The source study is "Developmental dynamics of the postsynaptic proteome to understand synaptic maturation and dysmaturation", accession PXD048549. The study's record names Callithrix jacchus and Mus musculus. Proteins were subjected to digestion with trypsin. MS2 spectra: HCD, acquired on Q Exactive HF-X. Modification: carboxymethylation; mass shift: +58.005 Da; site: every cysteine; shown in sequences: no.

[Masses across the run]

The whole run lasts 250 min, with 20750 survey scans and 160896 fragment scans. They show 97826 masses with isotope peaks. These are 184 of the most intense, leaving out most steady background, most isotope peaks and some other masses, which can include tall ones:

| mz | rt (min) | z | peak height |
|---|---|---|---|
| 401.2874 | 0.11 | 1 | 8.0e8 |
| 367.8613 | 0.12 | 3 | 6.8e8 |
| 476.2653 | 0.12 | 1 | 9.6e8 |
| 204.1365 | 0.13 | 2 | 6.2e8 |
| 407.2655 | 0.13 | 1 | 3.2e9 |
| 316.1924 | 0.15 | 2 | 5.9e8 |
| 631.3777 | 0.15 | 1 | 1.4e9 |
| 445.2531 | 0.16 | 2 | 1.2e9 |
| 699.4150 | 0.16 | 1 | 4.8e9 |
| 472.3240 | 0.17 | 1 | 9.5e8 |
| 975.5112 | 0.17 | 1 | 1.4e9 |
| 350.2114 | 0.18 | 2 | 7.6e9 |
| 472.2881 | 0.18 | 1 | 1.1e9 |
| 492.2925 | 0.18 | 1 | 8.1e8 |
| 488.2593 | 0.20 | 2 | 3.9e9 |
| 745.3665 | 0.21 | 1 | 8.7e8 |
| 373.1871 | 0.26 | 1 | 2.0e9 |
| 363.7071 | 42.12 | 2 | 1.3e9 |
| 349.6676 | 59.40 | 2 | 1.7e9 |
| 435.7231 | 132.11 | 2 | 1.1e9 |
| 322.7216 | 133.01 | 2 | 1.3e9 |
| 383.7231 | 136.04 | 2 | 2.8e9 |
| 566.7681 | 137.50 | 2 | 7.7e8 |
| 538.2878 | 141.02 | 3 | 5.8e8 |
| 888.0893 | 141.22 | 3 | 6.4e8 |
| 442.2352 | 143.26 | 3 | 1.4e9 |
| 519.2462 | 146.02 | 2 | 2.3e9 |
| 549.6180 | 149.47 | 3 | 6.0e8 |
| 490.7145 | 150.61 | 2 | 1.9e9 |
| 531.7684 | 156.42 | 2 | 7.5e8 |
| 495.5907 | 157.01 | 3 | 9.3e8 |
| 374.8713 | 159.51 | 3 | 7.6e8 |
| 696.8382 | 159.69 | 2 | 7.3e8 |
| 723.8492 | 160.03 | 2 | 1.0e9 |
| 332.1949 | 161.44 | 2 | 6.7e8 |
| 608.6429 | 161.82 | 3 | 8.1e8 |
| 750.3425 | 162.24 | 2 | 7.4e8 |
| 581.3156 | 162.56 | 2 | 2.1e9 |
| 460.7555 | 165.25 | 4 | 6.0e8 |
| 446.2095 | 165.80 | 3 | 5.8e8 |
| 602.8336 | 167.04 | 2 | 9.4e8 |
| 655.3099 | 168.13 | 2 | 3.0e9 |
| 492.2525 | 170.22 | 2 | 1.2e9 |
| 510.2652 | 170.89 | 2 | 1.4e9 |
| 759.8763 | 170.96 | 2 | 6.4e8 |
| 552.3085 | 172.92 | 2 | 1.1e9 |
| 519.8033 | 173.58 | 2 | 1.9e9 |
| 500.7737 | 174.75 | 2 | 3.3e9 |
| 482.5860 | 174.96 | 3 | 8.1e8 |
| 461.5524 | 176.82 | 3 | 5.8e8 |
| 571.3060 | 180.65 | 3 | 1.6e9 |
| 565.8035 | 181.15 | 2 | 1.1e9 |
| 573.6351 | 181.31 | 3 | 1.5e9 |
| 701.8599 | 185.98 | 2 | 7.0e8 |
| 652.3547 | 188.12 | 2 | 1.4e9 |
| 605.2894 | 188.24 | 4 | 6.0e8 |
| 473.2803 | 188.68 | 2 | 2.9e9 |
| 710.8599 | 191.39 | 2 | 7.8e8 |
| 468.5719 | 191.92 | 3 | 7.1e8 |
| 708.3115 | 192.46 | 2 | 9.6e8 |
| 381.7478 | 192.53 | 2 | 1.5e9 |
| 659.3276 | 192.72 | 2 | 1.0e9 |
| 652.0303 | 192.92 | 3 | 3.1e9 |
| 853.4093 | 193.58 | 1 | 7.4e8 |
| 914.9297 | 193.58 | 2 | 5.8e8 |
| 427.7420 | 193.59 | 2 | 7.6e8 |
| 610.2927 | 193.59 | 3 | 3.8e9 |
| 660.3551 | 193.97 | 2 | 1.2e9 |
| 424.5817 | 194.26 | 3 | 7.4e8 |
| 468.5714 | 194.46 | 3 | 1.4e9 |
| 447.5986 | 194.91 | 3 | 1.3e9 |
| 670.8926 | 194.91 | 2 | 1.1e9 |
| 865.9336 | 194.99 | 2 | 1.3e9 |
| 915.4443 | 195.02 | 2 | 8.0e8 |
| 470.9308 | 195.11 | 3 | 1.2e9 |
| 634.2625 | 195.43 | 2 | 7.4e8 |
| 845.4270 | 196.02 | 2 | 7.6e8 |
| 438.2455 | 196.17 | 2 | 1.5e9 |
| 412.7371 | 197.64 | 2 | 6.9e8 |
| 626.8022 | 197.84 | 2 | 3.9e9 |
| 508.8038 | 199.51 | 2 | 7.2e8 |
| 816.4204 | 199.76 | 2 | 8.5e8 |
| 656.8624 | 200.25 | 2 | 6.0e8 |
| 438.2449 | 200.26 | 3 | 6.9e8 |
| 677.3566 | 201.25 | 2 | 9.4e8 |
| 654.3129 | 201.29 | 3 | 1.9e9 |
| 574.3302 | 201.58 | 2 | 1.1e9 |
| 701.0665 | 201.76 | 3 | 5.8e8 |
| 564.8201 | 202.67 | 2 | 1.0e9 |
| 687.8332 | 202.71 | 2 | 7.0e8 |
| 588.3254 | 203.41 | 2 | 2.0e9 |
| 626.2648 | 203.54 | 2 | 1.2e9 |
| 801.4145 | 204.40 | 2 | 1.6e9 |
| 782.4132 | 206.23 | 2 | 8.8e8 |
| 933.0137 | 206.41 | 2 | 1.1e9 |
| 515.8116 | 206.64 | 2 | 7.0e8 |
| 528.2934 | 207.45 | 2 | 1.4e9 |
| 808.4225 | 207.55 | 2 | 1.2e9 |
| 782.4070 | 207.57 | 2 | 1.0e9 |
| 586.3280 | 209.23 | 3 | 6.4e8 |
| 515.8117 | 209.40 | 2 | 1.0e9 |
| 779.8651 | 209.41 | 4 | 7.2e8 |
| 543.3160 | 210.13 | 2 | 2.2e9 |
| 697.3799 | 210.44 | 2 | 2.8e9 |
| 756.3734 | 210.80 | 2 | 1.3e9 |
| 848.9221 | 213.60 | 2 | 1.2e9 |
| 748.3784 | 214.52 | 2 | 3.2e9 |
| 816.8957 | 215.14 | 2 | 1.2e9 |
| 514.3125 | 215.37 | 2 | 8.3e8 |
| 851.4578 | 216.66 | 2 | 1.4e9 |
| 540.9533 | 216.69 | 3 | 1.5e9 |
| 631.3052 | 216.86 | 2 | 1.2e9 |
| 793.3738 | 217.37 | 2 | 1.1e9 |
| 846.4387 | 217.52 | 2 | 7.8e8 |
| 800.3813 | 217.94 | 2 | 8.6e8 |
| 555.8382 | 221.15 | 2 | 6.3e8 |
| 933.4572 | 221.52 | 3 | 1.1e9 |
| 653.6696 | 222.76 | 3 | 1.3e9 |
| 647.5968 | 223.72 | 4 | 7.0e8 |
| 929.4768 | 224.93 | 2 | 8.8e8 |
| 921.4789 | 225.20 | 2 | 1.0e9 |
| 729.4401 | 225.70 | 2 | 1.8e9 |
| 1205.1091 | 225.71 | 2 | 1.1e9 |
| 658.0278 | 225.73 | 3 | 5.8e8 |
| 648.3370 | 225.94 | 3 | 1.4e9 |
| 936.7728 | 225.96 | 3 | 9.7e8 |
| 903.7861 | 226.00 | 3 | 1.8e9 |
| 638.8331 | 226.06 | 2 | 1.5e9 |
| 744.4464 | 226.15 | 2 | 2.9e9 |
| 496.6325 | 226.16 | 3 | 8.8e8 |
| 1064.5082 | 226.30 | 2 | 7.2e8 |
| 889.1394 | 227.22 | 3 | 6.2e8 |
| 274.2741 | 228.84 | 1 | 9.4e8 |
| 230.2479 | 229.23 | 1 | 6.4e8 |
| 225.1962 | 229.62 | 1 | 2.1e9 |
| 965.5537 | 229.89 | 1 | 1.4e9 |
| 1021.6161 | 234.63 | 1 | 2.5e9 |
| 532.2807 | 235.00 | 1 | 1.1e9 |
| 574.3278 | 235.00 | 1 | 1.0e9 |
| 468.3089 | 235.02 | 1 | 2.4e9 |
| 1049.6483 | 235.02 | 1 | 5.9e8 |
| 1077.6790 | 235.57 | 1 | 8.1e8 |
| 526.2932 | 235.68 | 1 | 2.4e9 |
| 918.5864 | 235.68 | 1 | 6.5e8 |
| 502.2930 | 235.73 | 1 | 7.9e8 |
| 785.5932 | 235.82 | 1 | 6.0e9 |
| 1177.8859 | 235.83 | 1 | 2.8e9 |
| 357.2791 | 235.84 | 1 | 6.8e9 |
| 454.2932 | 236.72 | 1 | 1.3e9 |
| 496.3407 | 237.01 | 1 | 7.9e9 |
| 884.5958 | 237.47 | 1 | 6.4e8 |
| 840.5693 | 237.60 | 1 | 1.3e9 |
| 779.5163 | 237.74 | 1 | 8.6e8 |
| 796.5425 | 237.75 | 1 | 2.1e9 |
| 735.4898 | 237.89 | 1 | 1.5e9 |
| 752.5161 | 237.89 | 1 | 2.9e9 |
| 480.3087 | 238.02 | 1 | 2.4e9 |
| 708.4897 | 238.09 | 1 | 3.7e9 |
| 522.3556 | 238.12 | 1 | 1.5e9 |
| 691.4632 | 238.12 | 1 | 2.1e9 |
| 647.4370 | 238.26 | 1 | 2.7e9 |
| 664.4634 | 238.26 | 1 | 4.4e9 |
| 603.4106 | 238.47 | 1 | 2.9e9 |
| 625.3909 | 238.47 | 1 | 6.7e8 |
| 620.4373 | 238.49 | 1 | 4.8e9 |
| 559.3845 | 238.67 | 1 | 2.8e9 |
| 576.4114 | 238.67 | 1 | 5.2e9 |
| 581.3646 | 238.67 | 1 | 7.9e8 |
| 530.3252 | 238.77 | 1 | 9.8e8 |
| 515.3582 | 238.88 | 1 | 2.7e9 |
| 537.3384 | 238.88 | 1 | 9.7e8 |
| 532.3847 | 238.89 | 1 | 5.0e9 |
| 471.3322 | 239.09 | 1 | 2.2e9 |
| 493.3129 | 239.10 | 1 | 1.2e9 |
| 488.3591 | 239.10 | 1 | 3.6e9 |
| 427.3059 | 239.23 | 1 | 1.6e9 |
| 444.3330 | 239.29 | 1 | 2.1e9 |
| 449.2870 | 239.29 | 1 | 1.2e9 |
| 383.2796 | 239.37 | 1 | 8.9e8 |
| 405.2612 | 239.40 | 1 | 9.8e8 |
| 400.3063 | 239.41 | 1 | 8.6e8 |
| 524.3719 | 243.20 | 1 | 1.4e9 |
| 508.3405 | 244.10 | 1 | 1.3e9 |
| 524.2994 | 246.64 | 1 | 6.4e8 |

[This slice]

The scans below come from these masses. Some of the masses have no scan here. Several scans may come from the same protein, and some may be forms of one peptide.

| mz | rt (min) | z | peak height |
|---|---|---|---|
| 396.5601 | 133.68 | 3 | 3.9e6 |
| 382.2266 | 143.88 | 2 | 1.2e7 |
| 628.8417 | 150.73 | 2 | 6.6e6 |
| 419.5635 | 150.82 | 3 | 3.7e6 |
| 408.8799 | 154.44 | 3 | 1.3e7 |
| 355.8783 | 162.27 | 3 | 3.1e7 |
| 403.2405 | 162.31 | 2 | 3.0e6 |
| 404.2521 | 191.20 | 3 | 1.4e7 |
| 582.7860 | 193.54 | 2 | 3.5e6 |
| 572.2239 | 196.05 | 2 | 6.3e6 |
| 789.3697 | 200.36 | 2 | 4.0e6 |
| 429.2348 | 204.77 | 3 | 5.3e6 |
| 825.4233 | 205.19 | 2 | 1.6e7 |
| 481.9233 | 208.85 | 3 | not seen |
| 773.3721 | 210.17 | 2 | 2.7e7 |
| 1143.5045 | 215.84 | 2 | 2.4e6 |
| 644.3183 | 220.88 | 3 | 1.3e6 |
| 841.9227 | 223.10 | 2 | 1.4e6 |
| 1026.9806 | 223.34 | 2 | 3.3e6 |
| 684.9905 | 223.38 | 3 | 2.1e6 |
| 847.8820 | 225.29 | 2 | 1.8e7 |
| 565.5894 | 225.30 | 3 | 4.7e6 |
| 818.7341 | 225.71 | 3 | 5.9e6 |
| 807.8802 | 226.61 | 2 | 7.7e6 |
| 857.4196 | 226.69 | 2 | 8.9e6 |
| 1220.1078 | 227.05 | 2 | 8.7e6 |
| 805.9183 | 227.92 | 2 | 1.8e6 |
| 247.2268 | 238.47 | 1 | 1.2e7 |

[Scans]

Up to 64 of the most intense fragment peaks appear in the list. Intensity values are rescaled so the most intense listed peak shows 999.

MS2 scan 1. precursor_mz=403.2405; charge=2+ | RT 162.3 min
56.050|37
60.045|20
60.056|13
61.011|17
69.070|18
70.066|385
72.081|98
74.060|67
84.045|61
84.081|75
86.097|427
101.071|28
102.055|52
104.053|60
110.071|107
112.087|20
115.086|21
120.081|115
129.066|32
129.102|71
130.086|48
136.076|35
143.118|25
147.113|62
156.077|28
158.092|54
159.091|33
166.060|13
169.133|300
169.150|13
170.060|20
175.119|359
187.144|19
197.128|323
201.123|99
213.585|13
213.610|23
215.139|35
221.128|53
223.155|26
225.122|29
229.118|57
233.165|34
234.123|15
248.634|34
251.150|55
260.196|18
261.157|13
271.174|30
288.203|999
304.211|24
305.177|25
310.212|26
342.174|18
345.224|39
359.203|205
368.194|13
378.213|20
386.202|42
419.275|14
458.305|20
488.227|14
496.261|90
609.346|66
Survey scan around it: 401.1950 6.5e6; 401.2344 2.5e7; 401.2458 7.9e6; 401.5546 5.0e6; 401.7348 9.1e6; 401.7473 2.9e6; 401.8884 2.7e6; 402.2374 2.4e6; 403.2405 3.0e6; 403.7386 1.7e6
Matched peaks: 175.12 y1 +R, 359.20 y3 +PS, 496.26 y4 +H, 248.63 y4++, 609.35 y5 +L, 305.18 y5++, 197.13 b2 +PV, 310.21 b3 +L, 158.09 y1-NH3, 342.17 y3-NH3, 169.13 a2, 223.16 internal LH-CO, 251.15 internal LH, 60.05 immonium S, 70.07 immonium P, 72.08 immonium V, 86.10 immonium L/I, 110.07 immonium H, 112.09 immonium R-NH3
Ranking: {"PVLHPSR": "80%"}
Protein: L-fucose kinase (FCSK, F7FU98), if the peptide is right

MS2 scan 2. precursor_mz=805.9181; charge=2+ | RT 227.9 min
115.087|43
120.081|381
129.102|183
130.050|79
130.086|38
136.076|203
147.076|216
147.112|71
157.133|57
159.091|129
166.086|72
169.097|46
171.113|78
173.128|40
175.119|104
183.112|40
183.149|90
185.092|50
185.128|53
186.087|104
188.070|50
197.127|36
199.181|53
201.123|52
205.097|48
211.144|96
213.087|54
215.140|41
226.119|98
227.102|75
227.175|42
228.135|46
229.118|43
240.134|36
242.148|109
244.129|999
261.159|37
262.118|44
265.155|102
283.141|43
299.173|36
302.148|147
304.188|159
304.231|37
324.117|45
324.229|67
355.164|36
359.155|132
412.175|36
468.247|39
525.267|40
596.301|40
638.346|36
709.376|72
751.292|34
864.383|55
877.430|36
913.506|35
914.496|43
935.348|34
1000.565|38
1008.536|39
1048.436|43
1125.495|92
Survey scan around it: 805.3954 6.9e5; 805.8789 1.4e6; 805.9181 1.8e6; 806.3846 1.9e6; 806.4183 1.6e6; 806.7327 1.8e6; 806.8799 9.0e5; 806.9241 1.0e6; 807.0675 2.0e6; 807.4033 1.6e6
Matched peaks: 147.08 y1 +Q, 244.13 y2 +P, 359.16 y3 +D, 185.13 b2 +AL, 242.15 b3 +G, 596.30 b6 +PQE, 709.38 b7 +L, 1008.54 b9 +LW, 130.05 y1-NH3, 226.12 y2-H2O, 227.10 y2-NH3, 157.13 a2, 283.14 internal GPQ, 468.25 internal PQEL, 159.09 immonium W
Ranking: {"ALGPQELLWMLDPQ": "99%"}
Protein: L-fucose kinase (FCSK, F7FU98)

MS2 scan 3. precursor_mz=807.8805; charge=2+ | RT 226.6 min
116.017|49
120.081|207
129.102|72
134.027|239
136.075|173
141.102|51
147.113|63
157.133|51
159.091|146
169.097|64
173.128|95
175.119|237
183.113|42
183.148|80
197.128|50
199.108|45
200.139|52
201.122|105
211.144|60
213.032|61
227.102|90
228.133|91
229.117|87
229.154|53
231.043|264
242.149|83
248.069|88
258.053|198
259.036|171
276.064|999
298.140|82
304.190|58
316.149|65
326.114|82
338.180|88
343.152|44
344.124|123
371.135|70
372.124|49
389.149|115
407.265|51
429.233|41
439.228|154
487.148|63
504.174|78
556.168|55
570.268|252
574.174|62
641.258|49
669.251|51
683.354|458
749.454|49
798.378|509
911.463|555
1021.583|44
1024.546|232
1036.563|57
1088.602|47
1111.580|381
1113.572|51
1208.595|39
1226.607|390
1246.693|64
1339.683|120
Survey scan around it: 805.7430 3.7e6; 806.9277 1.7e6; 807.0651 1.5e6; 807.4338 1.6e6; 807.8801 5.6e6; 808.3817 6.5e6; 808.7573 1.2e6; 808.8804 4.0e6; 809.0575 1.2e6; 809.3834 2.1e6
Matched peaks: 175.12 y1 +R, 338.18 y2 +Y, 439.23 y3 +T, 570.27 y4 +M, 683.35 y5 +I, 798.38 y6 +D, 911.46 y7 +L, 1024.55 y8 +L, 1111.58 y9 +S, 1226.61 y10 +D, 1339.68 y11 +L, 276.06 b2 +CN, 389.15 b3 +L, 504.17 b4 +D, 1208.60 y10-H2O, 258.05 b2-H2O, 259.04 b2-NH3, 371.14 b3-H2O, 372.12 b3-NH3, 487.15 b4-NH3, 574.17 b5-NH3, 134.03 a1, 248.07 a2, 173.13 internal SL-CO, 183.11 internal SL-H2O, 200.14 internal NL-CO, 201.12 internal SL, 228.13 internal NL, 229.12 internal LD, 298.14 internal LDS-H2O, 316.15 internal LDS, 429.23 internal LDSL, 136.08 immonium Y
Ranking: {"CNLDSLLDIMTYR": "99%"}
Protein: L-fucose kinase (FCSK, F7FU98)

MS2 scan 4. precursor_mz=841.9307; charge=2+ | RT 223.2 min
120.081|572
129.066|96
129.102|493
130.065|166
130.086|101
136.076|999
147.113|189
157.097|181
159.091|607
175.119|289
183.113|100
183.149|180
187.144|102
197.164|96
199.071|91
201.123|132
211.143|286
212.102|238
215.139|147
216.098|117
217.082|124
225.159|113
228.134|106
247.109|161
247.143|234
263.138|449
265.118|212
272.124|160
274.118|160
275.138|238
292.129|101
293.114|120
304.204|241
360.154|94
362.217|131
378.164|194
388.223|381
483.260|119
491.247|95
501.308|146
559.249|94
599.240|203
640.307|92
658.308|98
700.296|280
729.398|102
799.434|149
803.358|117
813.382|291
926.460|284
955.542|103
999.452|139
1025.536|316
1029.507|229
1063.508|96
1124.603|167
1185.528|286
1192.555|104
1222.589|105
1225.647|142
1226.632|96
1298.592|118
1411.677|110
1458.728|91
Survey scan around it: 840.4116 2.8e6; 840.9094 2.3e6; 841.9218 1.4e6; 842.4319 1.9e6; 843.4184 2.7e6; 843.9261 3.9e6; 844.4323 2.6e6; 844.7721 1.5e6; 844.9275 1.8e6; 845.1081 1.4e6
Matched peaks: 147.11 y1 +K, 599.24 y4 +CQY, 700.30 y5 +T, 813.38 y6 +L, 926.46 y7 +I, 1025.54 y8 +V, 1124.60 y9 +V, 1225.65 y10 +T, 157.10 b2 +GV, 272.12 b3 +D, 559.25 b5 +WT, 130.09 y1-NH3, 640.31 b6-H2O, 129.10 a2, 136.08 immonium Y, 159.09 immonium W
Ranking: {"GVDWTVVILTCQYK": "99%"}
Protein: L-fucose kinase (FCSK, F7FU98)

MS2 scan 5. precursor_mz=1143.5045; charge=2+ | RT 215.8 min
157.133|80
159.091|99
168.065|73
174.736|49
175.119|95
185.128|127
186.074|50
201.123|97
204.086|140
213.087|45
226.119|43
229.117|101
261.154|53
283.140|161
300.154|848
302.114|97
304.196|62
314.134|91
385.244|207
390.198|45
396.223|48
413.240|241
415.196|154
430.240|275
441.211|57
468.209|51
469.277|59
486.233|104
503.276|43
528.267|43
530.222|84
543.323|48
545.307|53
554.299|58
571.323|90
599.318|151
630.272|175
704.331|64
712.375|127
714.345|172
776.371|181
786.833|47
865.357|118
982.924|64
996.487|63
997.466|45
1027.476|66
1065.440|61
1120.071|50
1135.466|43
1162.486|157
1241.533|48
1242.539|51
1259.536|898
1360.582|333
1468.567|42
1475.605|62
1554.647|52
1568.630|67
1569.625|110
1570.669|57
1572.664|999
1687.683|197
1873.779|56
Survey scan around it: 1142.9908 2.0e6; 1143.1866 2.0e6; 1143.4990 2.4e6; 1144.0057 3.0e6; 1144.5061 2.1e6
Matched peaks: 175.12 y1 +R, 430.24 y4 +PSA, 543.32 y5 +L, 704.33 y6 +C, 865.36 y7 +C, 1065.44 y9 +AE, 1162.49 y10 +P, 1259.54 y11 +P, 630.27 y11++, 1360.58 y12 +T, 1475.61 y13 +D, 1572.66 y14 +P, 786.83 y14++, 1687.68 y15 +D, 1873.78 y16 +W, 185.13 b2 +AL, 300.15 b3 +D, 413.24 b4 +L, 599.32 b5 +W, 714.35 b6 +D, 1027.48 b9 +PDT, 1241.53 y11-H2O, 1554.65 y14-H2O, 157.13 a2, 385.24 a4, 571.32 a5, 201.12 internal LD-CO, 213.09 internal DP, 229.12 internal LD, 302.11 internal WD, 314.13 internal PDT, 415.20 internal DLW, 530.22 internal DLWD, 159.09 immonium W, 1242.54 y11-H2O isotope
Ranking: {"ALDLWDPDTPPAECCLPSAR": "99%"}
Protein: L-fucose kinase (FCSK, F7FU98)

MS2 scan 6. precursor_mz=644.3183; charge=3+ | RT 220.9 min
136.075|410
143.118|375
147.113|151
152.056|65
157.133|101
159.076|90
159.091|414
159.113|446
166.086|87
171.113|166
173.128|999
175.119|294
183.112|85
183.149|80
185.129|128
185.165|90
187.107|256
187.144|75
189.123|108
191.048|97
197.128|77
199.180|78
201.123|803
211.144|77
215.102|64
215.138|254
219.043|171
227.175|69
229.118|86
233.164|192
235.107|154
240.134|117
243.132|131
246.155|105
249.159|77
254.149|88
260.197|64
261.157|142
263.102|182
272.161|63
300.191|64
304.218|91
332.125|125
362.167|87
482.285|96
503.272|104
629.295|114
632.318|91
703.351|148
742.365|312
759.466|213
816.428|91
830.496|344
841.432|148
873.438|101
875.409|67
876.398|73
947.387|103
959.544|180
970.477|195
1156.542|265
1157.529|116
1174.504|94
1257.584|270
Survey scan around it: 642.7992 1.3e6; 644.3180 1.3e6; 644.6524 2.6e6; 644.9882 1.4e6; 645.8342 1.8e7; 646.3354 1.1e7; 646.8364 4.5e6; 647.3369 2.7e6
Matched peaks: 147.11 y1 +K, 261.16 y2 +N, 947.39 y8, 1174.50 y10 +NL, 187.11 b2 +SV, 300.19 b3 +L, 159.11 a2, 159.09 immonium W
Ranking: {"SVLSALWNLSAHCTENK": "90%"}
Protein: Adenomatous polyposis coli protein (APC, A0A8I3VXL2)

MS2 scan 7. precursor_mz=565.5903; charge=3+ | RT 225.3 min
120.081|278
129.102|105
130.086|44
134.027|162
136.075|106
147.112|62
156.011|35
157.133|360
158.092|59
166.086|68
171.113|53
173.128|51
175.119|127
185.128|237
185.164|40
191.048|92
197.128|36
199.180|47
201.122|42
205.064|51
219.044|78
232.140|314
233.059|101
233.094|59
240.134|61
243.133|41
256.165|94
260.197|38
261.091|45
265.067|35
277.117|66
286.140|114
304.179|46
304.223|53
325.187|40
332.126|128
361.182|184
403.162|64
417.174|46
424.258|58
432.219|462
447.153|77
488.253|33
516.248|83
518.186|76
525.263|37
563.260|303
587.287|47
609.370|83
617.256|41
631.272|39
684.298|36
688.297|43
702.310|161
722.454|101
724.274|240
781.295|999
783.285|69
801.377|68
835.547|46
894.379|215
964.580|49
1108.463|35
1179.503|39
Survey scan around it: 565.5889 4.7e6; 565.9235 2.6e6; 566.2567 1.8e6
Matched peaks: 175.12 y1 +R, 232.14 y2 +G, 361.18 y3 +E, 432.22 y4 +A, 563.26 y5 +M, 724.27 y6 +C, 781.30 y7 +G, 894.38 y8 +L, 1179.50 y11 +ADV, 185.13 b2 +AL, 256.17 b3 +A, 516.25 b5 +CV, 587.29 b6 +A, 702.31 b7 +D, 801.38 b8 +V, 158.09 y1-NH3, 684.30 b7-H2O, 157.13 a2, 488.25 a5, 171.11 internal VA, 191.05 internal GC-CO, 205.06 internal AC-CO, 219.04 internal GC, 233.06 internal AC, 233.09 internal CV-CO, 261.09 internal CV, 286.14 internal VAD, 332.13 internal ACV, 403.16 internal ACVA, 447.15 internal CVAD
Ranking: {"ALACVADVLGCMAEGR": "99%"}
Protein: L-fucose kinase (FCSK, F7FU98)

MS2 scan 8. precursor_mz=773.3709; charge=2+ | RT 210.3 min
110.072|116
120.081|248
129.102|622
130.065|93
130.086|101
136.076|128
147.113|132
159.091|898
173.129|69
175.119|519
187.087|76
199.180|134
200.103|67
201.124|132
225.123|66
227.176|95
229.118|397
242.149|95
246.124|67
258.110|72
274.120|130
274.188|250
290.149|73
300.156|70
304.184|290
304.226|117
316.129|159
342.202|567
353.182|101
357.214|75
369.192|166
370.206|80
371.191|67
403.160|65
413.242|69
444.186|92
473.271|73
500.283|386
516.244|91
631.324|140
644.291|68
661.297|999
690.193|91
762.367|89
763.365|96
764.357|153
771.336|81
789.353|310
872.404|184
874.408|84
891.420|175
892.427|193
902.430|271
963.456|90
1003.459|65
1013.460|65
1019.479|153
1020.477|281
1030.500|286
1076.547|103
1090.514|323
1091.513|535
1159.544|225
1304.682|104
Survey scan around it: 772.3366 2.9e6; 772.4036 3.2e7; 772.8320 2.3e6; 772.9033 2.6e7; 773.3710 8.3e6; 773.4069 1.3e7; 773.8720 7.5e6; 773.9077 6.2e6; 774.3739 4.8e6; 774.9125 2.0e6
Matched peaks: 175.12 y1 +R, 290.15 y2 +D, 661.30 y5 +PCL, 789.35 y6 +Q, 902.43 y7 +L, 1030.50 y8 +Q, 1159.54 y9 +E, 201.12 b2 +LS, 516.24 b4 +WE, 771.34 y6-H2O, 1013.46 y8-NH3, 369.19 b3-H2O, 173.13 a2, 764.36 p-H2O++, 353.18 internal EQL-H2O, 370.21 internal QLQ, 371.19 internal EQL, 403.16 internal SWE, 444.19 internal WEQ, 159.09 immonium W
Ranking: {"LSWEQLQPCLDR": "98%"}
Protein: L-fucose kinase (FCSK, F7FU98)

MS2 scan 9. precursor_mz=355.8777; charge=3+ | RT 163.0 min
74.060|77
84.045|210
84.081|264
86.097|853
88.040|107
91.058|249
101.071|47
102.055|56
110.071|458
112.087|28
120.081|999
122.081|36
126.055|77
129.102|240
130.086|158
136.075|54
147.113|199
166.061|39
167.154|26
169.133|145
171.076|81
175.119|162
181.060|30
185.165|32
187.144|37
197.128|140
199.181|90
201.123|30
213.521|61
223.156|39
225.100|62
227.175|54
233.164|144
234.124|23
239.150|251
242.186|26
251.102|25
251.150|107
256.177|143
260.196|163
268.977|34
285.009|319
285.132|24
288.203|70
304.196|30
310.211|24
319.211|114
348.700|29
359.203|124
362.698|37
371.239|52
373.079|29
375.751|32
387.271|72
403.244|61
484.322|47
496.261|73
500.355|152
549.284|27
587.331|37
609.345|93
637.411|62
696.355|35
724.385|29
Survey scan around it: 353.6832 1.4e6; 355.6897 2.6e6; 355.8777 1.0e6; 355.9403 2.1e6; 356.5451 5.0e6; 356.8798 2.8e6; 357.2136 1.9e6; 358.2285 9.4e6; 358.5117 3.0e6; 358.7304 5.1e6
Matched peaks: 175.12 y1 +R, 359.20 y3 +PS, 496.26 y4 +H, 609.35 y5 +L, 233.16 a2, 310.21 internal PVL, 86.10 immonium L/I, 110.07 immonium H, 112.09 immonium R-NH3, 120.08 immonium F
Ranking: {"LFPVLHPSR": "99%"}
Protein: L-fucose kinase (FCSK, F7FU98)

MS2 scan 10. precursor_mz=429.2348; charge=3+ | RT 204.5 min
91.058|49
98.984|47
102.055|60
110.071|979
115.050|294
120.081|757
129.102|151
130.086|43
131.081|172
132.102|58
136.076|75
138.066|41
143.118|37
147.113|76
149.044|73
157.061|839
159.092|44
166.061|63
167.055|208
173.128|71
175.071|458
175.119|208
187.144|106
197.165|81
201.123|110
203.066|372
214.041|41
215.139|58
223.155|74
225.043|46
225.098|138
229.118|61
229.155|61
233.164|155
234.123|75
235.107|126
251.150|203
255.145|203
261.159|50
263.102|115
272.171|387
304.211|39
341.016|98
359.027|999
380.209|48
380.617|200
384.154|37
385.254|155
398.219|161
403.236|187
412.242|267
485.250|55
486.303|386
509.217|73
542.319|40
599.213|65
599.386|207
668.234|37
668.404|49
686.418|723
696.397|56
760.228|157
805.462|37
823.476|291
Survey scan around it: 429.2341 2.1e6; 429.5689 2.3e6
Matched peaks: 175.12 y1 +R, 272.17 y2 +P, 385.25 y3 +L, 486.30 y4 +T, 599.39 y5 +L, 686.42 y6 +S, 823.48 y7 +H, 412.24 y7++, 542.32 y9++ +FL, 203.07 b2 +SD, 255.15 y2-NH3, 668.40 y6-H2O, 805.46 y7-H2O, 403.24 y7-H2O++, 175.07 a2, 173.13 internal SL-CO, 187.14 internal LT-CO, 201.12 internal SL, 215.14 internal LT, 223.16 internal LH-CO, 225.10 internal HS, 233.16 internal FL-CO, 235.11 internal DF-CO, 251.15 internal LH, 261.16 internal FL, 263.10 internal DF, 398.22 internal FLH, 485.25 internal FLHS, 110.07 immonium H, 120.08 immonium F
Ranking: {"SDFLHSLTLPR": "99%"}
Protein: L-fucose kinase (FCSK, F7FU98)

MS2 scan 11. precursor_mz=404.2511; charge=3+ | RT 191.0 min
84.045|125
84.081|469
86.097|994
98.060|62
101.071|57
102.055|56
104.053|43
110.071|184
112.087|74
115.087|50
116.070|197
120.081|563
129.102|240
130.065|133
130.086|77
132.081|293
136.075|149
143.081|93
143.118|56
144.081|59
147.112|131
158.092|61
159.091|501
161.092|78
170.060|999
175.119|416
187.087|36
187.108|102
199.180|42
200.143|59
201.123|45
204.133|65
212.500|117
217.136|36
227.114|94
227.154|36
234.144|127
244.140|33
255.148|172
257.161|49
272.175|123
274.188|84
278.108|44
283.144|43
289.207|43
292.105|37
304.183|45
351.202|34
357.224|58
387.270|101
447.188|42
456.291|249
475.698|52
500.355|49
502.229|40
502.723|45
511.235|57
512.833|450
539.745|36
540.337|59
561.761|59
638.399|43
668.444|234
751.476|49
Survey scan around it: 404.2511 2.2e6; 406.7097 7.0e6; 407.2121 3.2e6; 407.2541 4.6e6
Matched peaks: 175.12 y1 +R, 274.19 y2 +V, 387.27 y3 +L, 500.36 y4 +L, 668.44 y6 +PA, 456.29 y8++ +SR, 512.83 y9++ +L, 158.09 y1-NH3, 257.16 y2-NH3, 272.18 a2, 357.22 internal LSR, 86.10 immonium L/I, 112.09 immonium R-NH3, 159.09 immonium W
Ranking: {"WLSRPALLVR": "99%"}
Protein: L-fucose kinase (FCSK, F7FU98)

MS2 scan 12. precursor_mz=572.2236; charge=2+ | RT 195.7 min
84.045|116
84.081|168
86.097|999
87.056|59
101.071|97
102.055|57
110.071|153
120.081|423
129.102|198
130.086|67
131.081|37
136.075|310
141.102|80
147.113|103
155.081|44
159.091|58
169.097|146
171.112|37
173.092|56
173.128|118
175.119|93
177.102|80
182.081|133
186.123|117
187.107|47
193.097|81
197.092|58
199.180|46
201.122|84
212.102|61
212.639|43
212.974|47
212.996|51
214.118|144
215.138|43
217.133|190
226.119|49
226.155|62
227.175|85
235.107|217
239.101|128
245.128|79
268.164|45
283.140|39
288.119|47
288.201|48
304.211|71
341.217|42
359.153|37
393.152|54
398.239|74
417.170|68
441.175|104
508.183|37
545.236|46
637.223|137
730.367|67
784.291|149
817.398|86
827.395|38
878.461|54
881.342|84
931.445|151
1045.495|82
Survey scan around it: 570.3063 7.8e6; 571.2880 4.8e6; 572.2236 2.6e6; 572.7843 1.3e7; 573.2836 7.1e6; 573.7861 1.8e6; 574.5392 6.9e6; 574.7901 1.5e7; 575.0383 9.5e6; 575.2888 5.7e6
Matched peaks: 175.12 y1 +R, 393.15 y3 +CG, 508.18 y4 +D, 637.22 y5 +E, 784.29 y6 +F, 881.34 y7 +P, 441.18 y7++, 235.11 a2, 84.05 immonium E-H2O, 102.06 immonium E, 120.08 immonium F
Ranking: {"DFPFEDCGR": "99%"}
Protein: L-fucose kinase (FCSK, F7FU98)

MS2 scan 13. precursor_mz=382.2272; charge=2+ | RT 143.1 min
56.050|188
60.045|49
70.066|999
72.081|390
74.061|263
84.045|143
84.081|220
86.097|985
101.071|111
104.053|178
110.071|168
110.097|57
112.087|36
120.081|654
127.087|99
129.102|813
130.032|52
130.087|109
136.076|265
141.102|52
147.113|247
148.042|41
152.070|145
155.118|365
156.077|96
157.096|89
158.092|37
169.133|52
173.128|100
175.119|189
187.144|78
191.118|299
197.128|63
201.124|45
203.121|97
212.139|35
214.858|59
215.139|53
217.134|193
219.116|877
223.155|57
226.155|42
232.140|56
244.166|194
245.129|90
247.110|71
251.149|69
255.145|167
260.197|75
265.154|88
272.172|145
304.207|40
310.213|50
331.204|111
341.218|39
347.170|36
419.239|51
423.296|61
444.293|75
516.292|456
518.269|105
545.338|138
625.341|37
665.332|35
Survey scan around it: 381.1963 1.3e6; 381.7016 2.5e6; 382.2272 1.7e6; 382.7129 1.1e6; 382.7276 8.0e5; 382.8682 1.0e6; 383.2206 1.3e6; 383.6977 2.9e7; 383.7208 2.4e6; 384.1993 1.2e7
Matched peaks: 175.12 y1 +R, 232.14 y2 +G, 331.20 y3 +V, 444.29 y4 +L, 545.34 y5 +T, 219.12 b2 +AF, 158.09 y1-NH3, 191.12 a2, 72.08 immonium V, 74.06 immonium T, 86.10 immonium L/I, 112.09 immonium R-NH3, 120.08 immonium F
Ranking: {"AFTLVGR": "95%"}
Protein: L-fucose kinase (FCSK, F7FU98)

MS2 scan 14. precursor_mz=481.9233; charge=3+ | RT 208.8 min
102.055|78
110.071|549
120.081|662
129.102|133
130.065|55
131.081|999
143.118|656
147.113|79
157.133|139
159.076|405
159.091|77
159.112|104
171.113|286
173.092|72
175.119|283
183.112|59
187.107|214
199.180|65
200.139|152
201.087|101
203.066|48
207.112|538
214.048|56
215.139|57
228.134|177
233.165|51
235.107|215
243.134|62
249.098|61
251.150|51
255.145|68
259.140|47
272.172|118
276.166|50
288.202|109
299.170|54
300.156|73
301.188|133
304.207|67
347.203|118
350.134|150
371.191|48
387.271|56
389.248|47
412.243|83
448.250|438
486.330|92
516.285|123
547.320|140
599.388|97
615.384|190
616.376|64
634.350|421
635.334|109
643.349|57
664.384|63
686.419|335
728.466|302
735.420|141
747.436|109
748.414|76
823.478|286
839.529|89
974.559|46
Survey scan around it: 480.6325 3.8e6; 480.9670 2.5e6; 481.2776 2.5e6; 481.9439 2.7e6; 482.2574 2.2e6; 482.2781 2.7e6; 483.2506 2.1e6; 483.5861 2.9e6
Against scan 10, this peptide measures about 158.07 Da heavier. Recurring here: scan 10's y1, y2, y5, y6, y7 and y7++.
Matched peaks: 175.12 y1 +R, 272.17 y2 +P, 599.39 y5 +LTL, 686.42 y6 +S, 823.48 y7 +H, 412.24 y7++, 643.35 y11++, 159.08 b2 +SA, 255.15 y2-NH3, 634.35 y11-H2O++, 131.08 a2, 203.07 internal SD, 215.14 internal LT, 251.15 internal LH, 350.13 internal SDF, 110.07 immonium H, 120.08 immonium F
Ranking: {"SASDFLHSLTLPR": "99%"}
Protein: L-fucose kinase (FCSK, F7FU98)

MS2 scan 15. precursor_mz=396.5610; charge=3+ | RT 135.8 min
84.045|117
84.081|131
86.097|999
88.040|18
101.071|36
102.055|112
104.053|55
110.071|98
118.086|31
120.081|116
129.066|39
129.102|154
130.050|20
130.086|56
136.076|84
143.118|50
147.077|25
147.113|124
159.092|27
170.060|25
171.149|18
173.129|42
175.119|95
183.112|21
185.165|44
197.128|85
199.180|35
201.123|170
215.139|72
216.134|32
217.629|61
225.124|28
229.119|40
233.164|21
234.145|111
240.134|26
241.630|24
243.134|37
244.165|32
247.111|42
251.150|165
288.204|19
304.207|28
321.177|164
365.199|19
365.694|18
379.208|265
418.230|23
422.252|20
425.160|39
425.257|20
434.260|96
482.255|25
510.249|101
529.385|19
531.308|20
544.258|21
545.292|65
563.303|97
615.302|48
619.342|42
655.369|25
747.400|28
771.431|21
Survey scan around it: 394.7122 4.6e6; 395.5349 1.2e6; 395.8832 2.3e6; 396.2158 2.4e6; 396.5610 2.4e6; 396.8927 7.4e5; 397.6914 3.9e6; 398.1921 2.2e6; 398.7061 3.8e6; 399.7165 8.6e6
Matched peaks: 175.12 y1 +R, 288.20 y2 +I, 425.26 y3 +H, 619.34 y5 +GH, 747.40 y6 +Q, 229.12 b2 +DL, 545.29 y4-NH3, 365.69 y6-NH3++, 88.04 a1, 201.12 a2, 84.05 immonium Q-NH3, 86.10 immonium L/I, 101.07 immonium Q, 110.07 immonium H
Ranking: {"DLVLQGHHIR": "55%"}
Protein: L-fucose kinase (FCSK, F7FU98), if the peptide is right

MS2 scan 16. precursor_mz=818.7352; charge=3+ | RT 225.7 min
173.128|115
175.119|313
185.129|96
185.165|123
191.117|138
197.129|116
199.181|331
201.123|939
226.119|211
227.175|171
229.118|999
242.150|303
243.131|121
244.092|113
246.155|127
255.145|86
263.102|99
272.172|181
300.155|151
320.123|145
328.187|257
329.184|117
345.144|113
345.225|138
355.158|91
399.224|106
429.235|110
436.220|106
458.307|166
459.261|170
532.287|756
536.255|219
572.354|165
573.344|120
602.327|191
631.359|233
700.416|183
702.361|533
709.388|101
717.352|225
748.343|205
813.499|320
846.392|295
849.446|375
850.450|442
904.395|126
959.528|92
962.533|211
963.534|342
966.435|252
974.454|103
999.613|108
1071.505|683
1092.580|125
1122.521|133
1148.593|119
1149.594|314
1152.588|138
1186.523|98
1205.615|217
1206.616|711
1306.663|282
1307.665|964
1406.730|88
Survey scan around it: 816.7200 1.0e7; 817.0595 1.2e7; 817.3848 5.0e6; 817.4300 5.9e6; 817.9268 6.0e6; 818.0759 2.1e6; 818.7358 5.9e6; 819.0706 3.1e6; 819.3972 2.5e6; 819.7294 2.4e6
Against scan 2, the neutral mass is about 843.36 Da heavier. Recurring here: scan 2's b2, b3 and b7.
Matched peaks: 175.12 y1 +R, 602.33 y6, 717.35 y7 +D, 846.39 y8 +E, 974.45 y9 +Q, 1071.51 y10 +P, 536.26 y10++, 1186.52 y11 +D, 185.13 b2 +AL, 242.15 b3 +G, 709.39 b7
Ranking: {"ALGPQELLWM(ox)LDPQEDGGEALR": "90%"}
Protein: L-fucose kinase (FCSK, F7FU98)

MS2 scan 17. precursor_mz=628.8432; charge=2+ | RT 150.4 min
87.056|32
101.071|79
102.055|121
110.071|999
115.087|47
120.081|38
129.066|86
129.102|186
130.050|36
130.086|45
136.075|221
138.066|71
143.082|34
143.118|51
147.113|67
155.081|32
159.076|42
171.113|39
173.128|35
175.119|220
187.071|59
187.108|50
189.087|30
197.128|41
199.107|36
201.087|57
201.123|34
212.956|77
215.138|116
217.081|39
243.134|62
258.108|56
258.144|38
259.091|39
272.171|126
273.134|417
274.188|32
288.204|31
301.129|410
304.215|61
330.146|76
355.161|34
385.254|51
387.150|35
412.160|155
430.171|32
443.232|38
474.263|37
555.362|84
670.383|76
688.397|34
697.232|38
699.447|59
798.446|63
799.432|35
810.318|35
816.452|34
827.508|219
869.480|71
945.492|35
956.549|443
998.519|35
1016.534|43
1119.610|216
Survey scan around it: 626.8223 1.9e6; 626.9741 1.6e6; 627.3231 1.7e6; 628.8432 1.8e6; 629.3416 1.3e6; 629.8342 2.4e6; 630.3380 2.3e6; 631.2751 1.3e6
Matched peaks: 175.12 y1 +R, 288.20 y2 +I, 699.45 y6, 827.51 y8 +GA, 956.55 y9 +E, 1119.61 y10 +Y, 301.13 b2 +HY, 430.17 b3 +E, 412.16 b3-H2O, 273.13 a2, 129.07 internal GA, 159.08 internal EG-CO, 187.07 internal EG, 258.11 internal EGA, 101.07 immonium Q, 102.06 immonium E, 110.07 immonium H, 136.08 immonium Y
Ranking: {"HYEGAGQILIR": "99%"}
Protein: L-fucose kinase (FCSK, F7FU98)
Likely also present: ELAEQTLNNVK (2+, m/z 629.84): 147.11 y1, 243.13 b2, 474.26 y4, 688.40 y6, 816.45 y7, 945.49 y8, 1016.53 y9

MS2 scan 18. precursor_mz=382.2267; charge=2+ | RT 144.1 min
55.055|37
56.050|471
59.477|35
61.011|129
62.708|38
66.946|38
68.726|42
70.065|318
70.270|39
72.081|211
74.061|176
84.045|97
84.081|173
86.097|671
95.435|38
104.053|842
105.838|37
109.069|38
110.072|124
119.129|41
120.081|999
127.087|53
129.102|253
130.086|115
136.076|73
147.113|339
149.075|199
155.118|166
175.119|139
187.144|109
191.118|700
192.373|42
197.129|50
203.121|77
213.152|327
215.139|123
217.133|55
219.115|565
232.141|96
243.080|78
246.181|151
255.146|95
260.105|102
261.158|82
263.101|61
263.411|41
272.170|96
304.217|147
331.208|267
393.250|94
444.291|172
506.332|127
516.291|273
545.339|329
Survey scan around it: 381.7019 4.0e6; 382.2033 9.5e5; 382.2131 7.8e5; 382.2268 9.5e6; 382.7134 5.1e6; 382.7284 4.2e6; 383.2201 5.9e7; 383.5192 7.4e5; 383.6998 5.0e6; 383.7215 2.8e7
Same precursor as scan 13. The peaks in common include that scan's b2, y1, y2, y3, y4 and y5.
Matched peaks: 175.12 y1 +R, 232.14 y2 +G, 331.21 y3 +V, 444.29 y4 +L, 545.34 y5 +T, 219.12 b2 +AF, 191.12 a2, 187.14 internal TL-CO, 197.13 internal TL-H2O, 215.14 internal TL, 72.08 immonium V, 74.06 immonium T, 86.10 immonium L/I, 120.08 immonium F
Ranking: {"AFTLVGR": "98%"}
Protein: L-fucose kinase (FCSK, F7FU98)

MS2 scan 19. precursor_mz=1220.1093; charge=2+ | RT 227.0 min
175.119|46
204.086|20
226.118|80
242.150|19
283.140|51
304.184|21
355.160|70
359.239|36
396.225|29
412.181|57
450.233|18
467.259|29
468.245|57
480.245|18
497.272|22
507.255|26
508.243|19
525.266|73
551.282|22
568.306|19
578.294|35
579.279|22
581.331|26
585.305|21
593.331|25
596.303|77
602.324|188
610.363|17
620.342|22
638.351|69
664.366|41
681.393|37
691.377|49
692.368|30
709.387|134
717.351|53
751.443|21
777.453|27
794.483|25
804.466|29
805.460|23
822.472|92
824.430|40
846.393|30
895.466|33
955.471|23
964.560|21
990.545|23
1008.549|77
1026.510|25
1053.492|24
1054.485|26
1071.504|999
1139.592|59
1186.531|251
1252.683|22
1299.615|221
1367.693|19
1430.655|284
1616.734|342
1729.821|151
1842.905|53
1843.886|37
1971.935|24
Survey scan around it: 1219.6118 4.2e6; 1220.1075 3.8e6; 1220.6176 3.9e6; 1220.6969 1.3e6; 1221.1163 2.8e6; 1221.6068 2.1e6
Matched peaks: 175.12 y1 +R, 359.24 y3 +AL, 602.32 y6 +GGE, 717.35 y7 +D, 846.39 y8 +E, 1071.50 y10 +PQ, 1186.53 y11 +D, 1299.62 y12 +L, 1430.66 y13 +M, 1616.73 y14 +W, 1729.82 y15 +L, 1842.91 y16 +L, 1971.94 y17 +E, 242.15 b3 +ALG, 467.26 b5 +PQ, 596.30 b6 +E, 709.39 b7 +L, 822.47 b8 +L, 1008.55 b9 +W, 1139.59 b10 +M, 1252.68 b11 +L, 1367.69 b12 +D, 1053.49 y10-H2O, 1054.49 y10-NH3, 450.23 b5-NH3, 578.29 b6-H2O, 579.28 b6-NH3, 691.38 b7-H2O, 804.47 b8-H2O, 990.55 b9-H2O, 568.31 a6, 681.39 a7, 226.12 internal PQ, 283.14 internal GPQ, 355.16 internal PQE, 396.23 internal LGPQ, 412.18 internal GPQE, 468.25 internal PQEL, 581.33 internal PQELL
Ranking: {"ALGPQELLWMLDPQEDGGEALR picked at isotope +1": "99%"}
Protein: L-fucose kinase (FCSK, F7FU98)

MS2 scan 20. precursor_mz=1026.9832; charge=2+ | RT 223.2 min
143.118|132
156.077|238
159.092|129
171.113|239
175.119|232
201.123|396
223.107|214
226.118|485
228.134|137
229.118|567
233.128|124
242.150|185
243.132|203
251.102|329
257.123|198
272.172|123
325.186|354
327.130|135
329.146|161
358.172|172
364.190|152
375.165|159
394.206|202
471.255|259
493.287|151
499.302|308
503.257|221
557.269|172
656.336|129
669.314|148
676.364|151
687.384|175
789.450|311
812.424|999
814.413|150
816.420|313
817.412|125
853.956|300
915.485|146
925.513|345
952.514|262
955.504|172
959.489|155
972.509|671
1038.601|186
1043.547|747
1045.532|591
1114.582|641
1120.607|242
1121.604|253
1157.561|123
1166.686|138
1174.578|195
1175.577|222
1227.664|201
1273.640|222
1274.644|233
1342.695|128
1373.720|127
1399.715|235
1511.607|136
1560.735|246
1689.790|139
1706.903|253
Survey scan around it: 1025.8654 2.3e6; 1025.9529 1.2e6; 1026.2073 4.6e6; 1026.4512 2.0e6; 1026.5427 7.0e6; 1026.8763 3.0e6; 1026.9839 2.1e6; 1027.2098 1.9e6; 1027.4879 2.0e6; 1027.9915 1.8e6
Matched peaks: 175.12 y1 +R, 503.26 y4 +AQE, 687.38 y6 +AL, 816.42 y7 +E, 915.49 y8 +V, 972.51 y9 +G, 1043.55 y10 +A, 1114.58 y11 +A, 1227.66 y12 +L, 1342.70 y13 +D, 1399.72 y14 +G, 1560.74 y15 +C, 251.10 b2 +SY, 364.19 b3 +L, 223.11 a2, 228.13 internal AGV, 329.15 internal AQE
Ranking: {"SYLECGDLAAGVEALAQER": "99%"}
Protein: L-fucose kinase (FCSK, F7FU98)

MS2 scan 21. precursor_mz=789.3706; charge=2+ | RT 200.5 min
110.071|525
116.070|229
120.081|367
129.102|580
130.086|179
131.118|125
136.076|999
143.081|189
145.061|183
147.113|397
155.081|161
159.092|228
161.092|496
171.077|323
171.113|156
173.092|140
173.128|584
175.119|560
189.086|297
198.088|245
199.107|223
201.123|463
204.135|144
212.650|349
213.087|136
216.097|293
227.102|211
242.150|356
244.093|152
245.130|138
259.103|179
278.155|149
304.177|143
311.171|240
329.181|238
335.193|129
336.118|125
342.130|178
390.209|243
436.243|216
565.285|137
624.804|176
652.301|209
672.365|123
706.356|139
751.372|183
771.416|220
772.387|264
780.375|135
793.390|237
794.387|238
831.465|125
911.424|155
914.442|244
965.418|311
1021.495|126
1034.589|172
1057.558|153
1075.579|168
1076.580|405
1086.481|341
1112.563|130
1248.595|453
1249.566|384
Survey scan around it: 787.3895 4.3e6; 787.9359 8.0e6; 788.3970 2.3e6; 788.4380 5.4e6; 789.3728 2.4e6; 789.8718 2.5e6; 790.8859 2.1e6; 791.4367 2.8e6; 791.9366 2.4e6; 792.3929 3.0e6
Matched peaks: 175.12 y1 +R, 390.21 y3 +TN, 652.30 y5 +FD, 751.37 y6 +V, 914.44 y7 +Y, 1086.48 y9 +GD, 216.10 b2 +QS, 329.18 b3 +L, 198.09 b2-H2O, 311.17 b3-H2O, 336.12 internal YGD, 120.08 immonium F, 136.08 immonium Y
Ranking: {"QSLYGDYVFDTNR": "90%"}
Protein: Adenomatous polyposis coli protein (APC, A0A8I3VXL2)

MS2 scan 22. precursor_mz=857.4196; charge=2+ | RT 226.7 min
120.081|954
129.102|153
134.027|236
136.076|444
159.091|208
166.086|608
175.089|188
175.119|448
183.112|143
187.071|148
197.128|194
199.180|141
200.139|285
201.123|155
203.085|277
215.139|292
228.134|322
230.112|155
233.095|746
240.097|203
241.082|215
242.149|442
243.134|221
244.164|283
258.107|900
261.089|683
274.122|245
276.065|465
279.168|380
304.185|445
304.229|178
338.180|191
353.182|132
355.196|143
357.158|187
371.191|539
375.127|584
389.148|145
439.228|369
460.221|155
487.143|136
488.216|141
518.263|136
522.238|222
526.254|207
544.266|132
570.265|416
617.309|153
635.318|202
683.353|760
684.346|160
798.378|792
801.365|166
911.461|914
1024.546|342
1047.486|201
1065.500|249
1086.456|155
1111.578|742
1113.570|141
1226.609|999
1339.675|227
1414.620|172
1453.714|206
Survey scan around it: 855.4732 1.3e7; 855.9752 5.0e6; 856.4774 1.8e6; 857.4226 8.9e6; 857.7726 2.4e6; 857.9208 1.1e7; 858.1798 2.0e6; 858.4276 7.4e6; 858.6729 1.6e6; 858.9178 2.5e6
Compared with scan 3, this peptide measures about 99.08 Da heavier. Recurring here: that scan's y4, y5, y6, y7, y8, y9, y10 and y11. Shifted by that mass: that scan's b3 to 488.22 (b4 here).
Matched peaks: 175.12 y1 +R, 338.18 y2 +Y, 439.23 y3 +T, 570.27 y4 +M, 683.35 y5 +I, 798.38 y6 +D, 911.46 y7 +L, 1024.55 y8 +L, 1111.58 y9 +S, 1226.61 y10 +D, 1339.68 y11 +L, 1453.71 y12 +N, 261.09 b2 +VC, 375.13 b3 +N, 488.22 b4 +L, 233.10 a2, 460.22 a4, 183.11 internal SL-H2O, 200.14 internal NL-CO, 201.12 internal SL, 228.13 internal NL, 276.07 internal CN, 389.15 internal CNL, 136.08 immonium Y
Ranking: {"VCNLDSLLDIMTYR": "90%"}
Protein: L-fucose kinase (FCSK, F7FU98)

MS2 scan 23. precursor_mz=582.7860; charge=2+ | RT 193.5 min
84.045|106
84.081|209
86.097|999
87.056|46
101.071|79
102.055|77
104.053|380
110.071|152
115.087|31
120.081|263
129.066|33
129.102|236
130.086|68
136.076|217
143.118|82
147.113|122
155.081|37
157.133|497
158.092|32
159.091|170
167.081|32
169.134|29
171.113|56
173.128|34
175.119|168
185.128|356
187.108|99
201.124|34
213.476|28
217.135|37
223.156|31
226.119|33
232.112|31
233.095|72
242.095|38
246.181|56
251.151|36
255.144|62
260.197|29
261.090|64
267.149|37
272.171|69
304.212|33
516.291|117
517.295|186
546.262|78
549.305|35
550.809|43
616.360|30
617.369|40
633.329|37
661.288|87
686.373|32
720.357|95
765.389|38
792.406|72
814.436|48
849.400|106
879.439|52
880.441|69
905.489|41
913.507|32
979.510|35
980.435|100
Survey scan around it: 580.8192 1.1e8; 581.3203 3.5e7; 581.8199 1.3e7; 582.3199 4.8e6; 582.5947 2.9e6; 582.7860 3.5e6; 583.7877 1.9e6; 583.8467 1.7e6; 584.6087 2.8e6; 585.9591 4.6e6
Matched peaks: 147.11 y1 +K, 246.18 y2 +V, 720.36 y6, 849.40 y7 +E, 980.44 y8 +M, 185.13 b2 +AL, 129.10 y1-H2O, 130.09 y1-NH3, 157.13 a2, 233.10 internal ME-CO, 261.09 internal ME, 84.05 immonium E-H2O, 84.08 immonium K-NH3, 86.10 immonium L/I, 102.06 immonium E, 104.05 immonium M
Ranking: {"ALMECALEVK": "99%"}
Protein: Adenomatous polyposis coli protein (APC, A0A8I3VXL2)

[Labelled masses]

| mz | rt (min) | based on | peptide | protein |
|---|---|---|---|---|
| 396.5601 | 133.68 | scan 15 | DLVLQGHHIR (uncertain) | FCSK, if the peptide is right |
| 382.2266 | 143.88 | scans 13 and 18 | AFTLVGR | FCSK |
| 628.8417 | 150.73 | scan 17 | HYEGAGQILIR | FCSK |
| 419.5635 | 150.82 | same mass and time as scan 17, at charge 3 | HYEGAGQILIR | FCSK |
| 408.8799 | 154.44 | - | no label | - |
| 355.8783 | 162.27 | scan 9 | LFPVLHPSR | FCSK |
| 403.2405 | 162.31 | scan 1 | PVLHPSR (uncertain) | FCSK, if the peptide is right |
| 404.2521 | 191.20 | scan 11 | WLSRPALLVR | FCSK |
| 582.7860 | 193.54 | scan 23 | ALMECALEVK | APC |
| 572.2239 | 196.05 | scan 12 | DFPFEDCGR | FCSK |
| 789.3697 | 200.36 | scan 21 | QSLYGDYVFDTNR | APC |
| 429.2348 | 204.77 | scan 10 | SDFLHSLTLPR | FCSK |
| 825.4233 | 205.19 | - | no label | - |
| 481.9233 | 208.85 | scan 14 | SASDFLHSLTLPR | FCSK |
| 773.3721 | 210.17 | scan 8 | LSWEQLQPCLDR | FCSK |
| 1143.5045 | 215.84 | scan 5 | ALDLWDPDTPPAECCLPSAR | FCSK |
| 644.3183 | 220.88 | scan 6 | SVLSALWNLSAHCTENK | APC |
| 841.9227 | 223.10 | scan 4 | GVDWTVVILTCQYK | FCSK |
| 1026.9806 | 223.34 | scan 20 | SYLECGDLAAGVEALAQER | FCSK |
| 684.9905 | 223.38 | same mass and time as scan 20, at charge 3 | SYLECGDLAAGVEALAQER | FCSK |
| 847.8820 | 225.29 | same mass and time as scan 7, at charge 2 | ALACVADVLGCMAEGR | FCSK |
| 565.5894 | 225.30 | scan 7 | ALACVADVLGCMAEGR | FCSK |
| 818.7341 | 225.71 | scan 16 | ALGPQELLWM(ox)LDPQEDGGEALR | FCSK |
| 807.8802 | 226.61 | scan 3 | CNLDSLLDIMTYR | FCSK |
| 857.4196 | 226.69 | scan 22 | VCNLDSLLDIMTYR | FCSK |
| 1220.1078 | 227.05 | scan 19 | ALGPQELLWMLDPQEDGGEALR picked at isotope +1 | FCSK |
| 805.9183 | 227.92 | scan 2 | ALGPQELLWMLDPQ | FCSK |
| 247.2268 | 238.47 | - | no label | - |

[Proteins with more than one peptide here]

- Scans 2, 3, 4, 5, 7, 8, 9, 10, 11, 12, 13, 14, 16, 17, 18, 19, 20 and 22: 16 peptides of L-fucose kinase (FCSK, F7FU98). These scans cover residues 6-19, 98-106, 124-137, 332-344, 436-442, 470-520, 528-539, 606-621, 639-657, 660-669 and 673-683 of its 1084 residues. Scans 1 and 15 may belong here too.
- Scans 6, 21 and 23: 3 peptides of Adenomatous polyposis coli protein (APC, A0A8I3VXL2). These scans cover residues 598-607, 614-630 and 820-832 of its 2869 residues.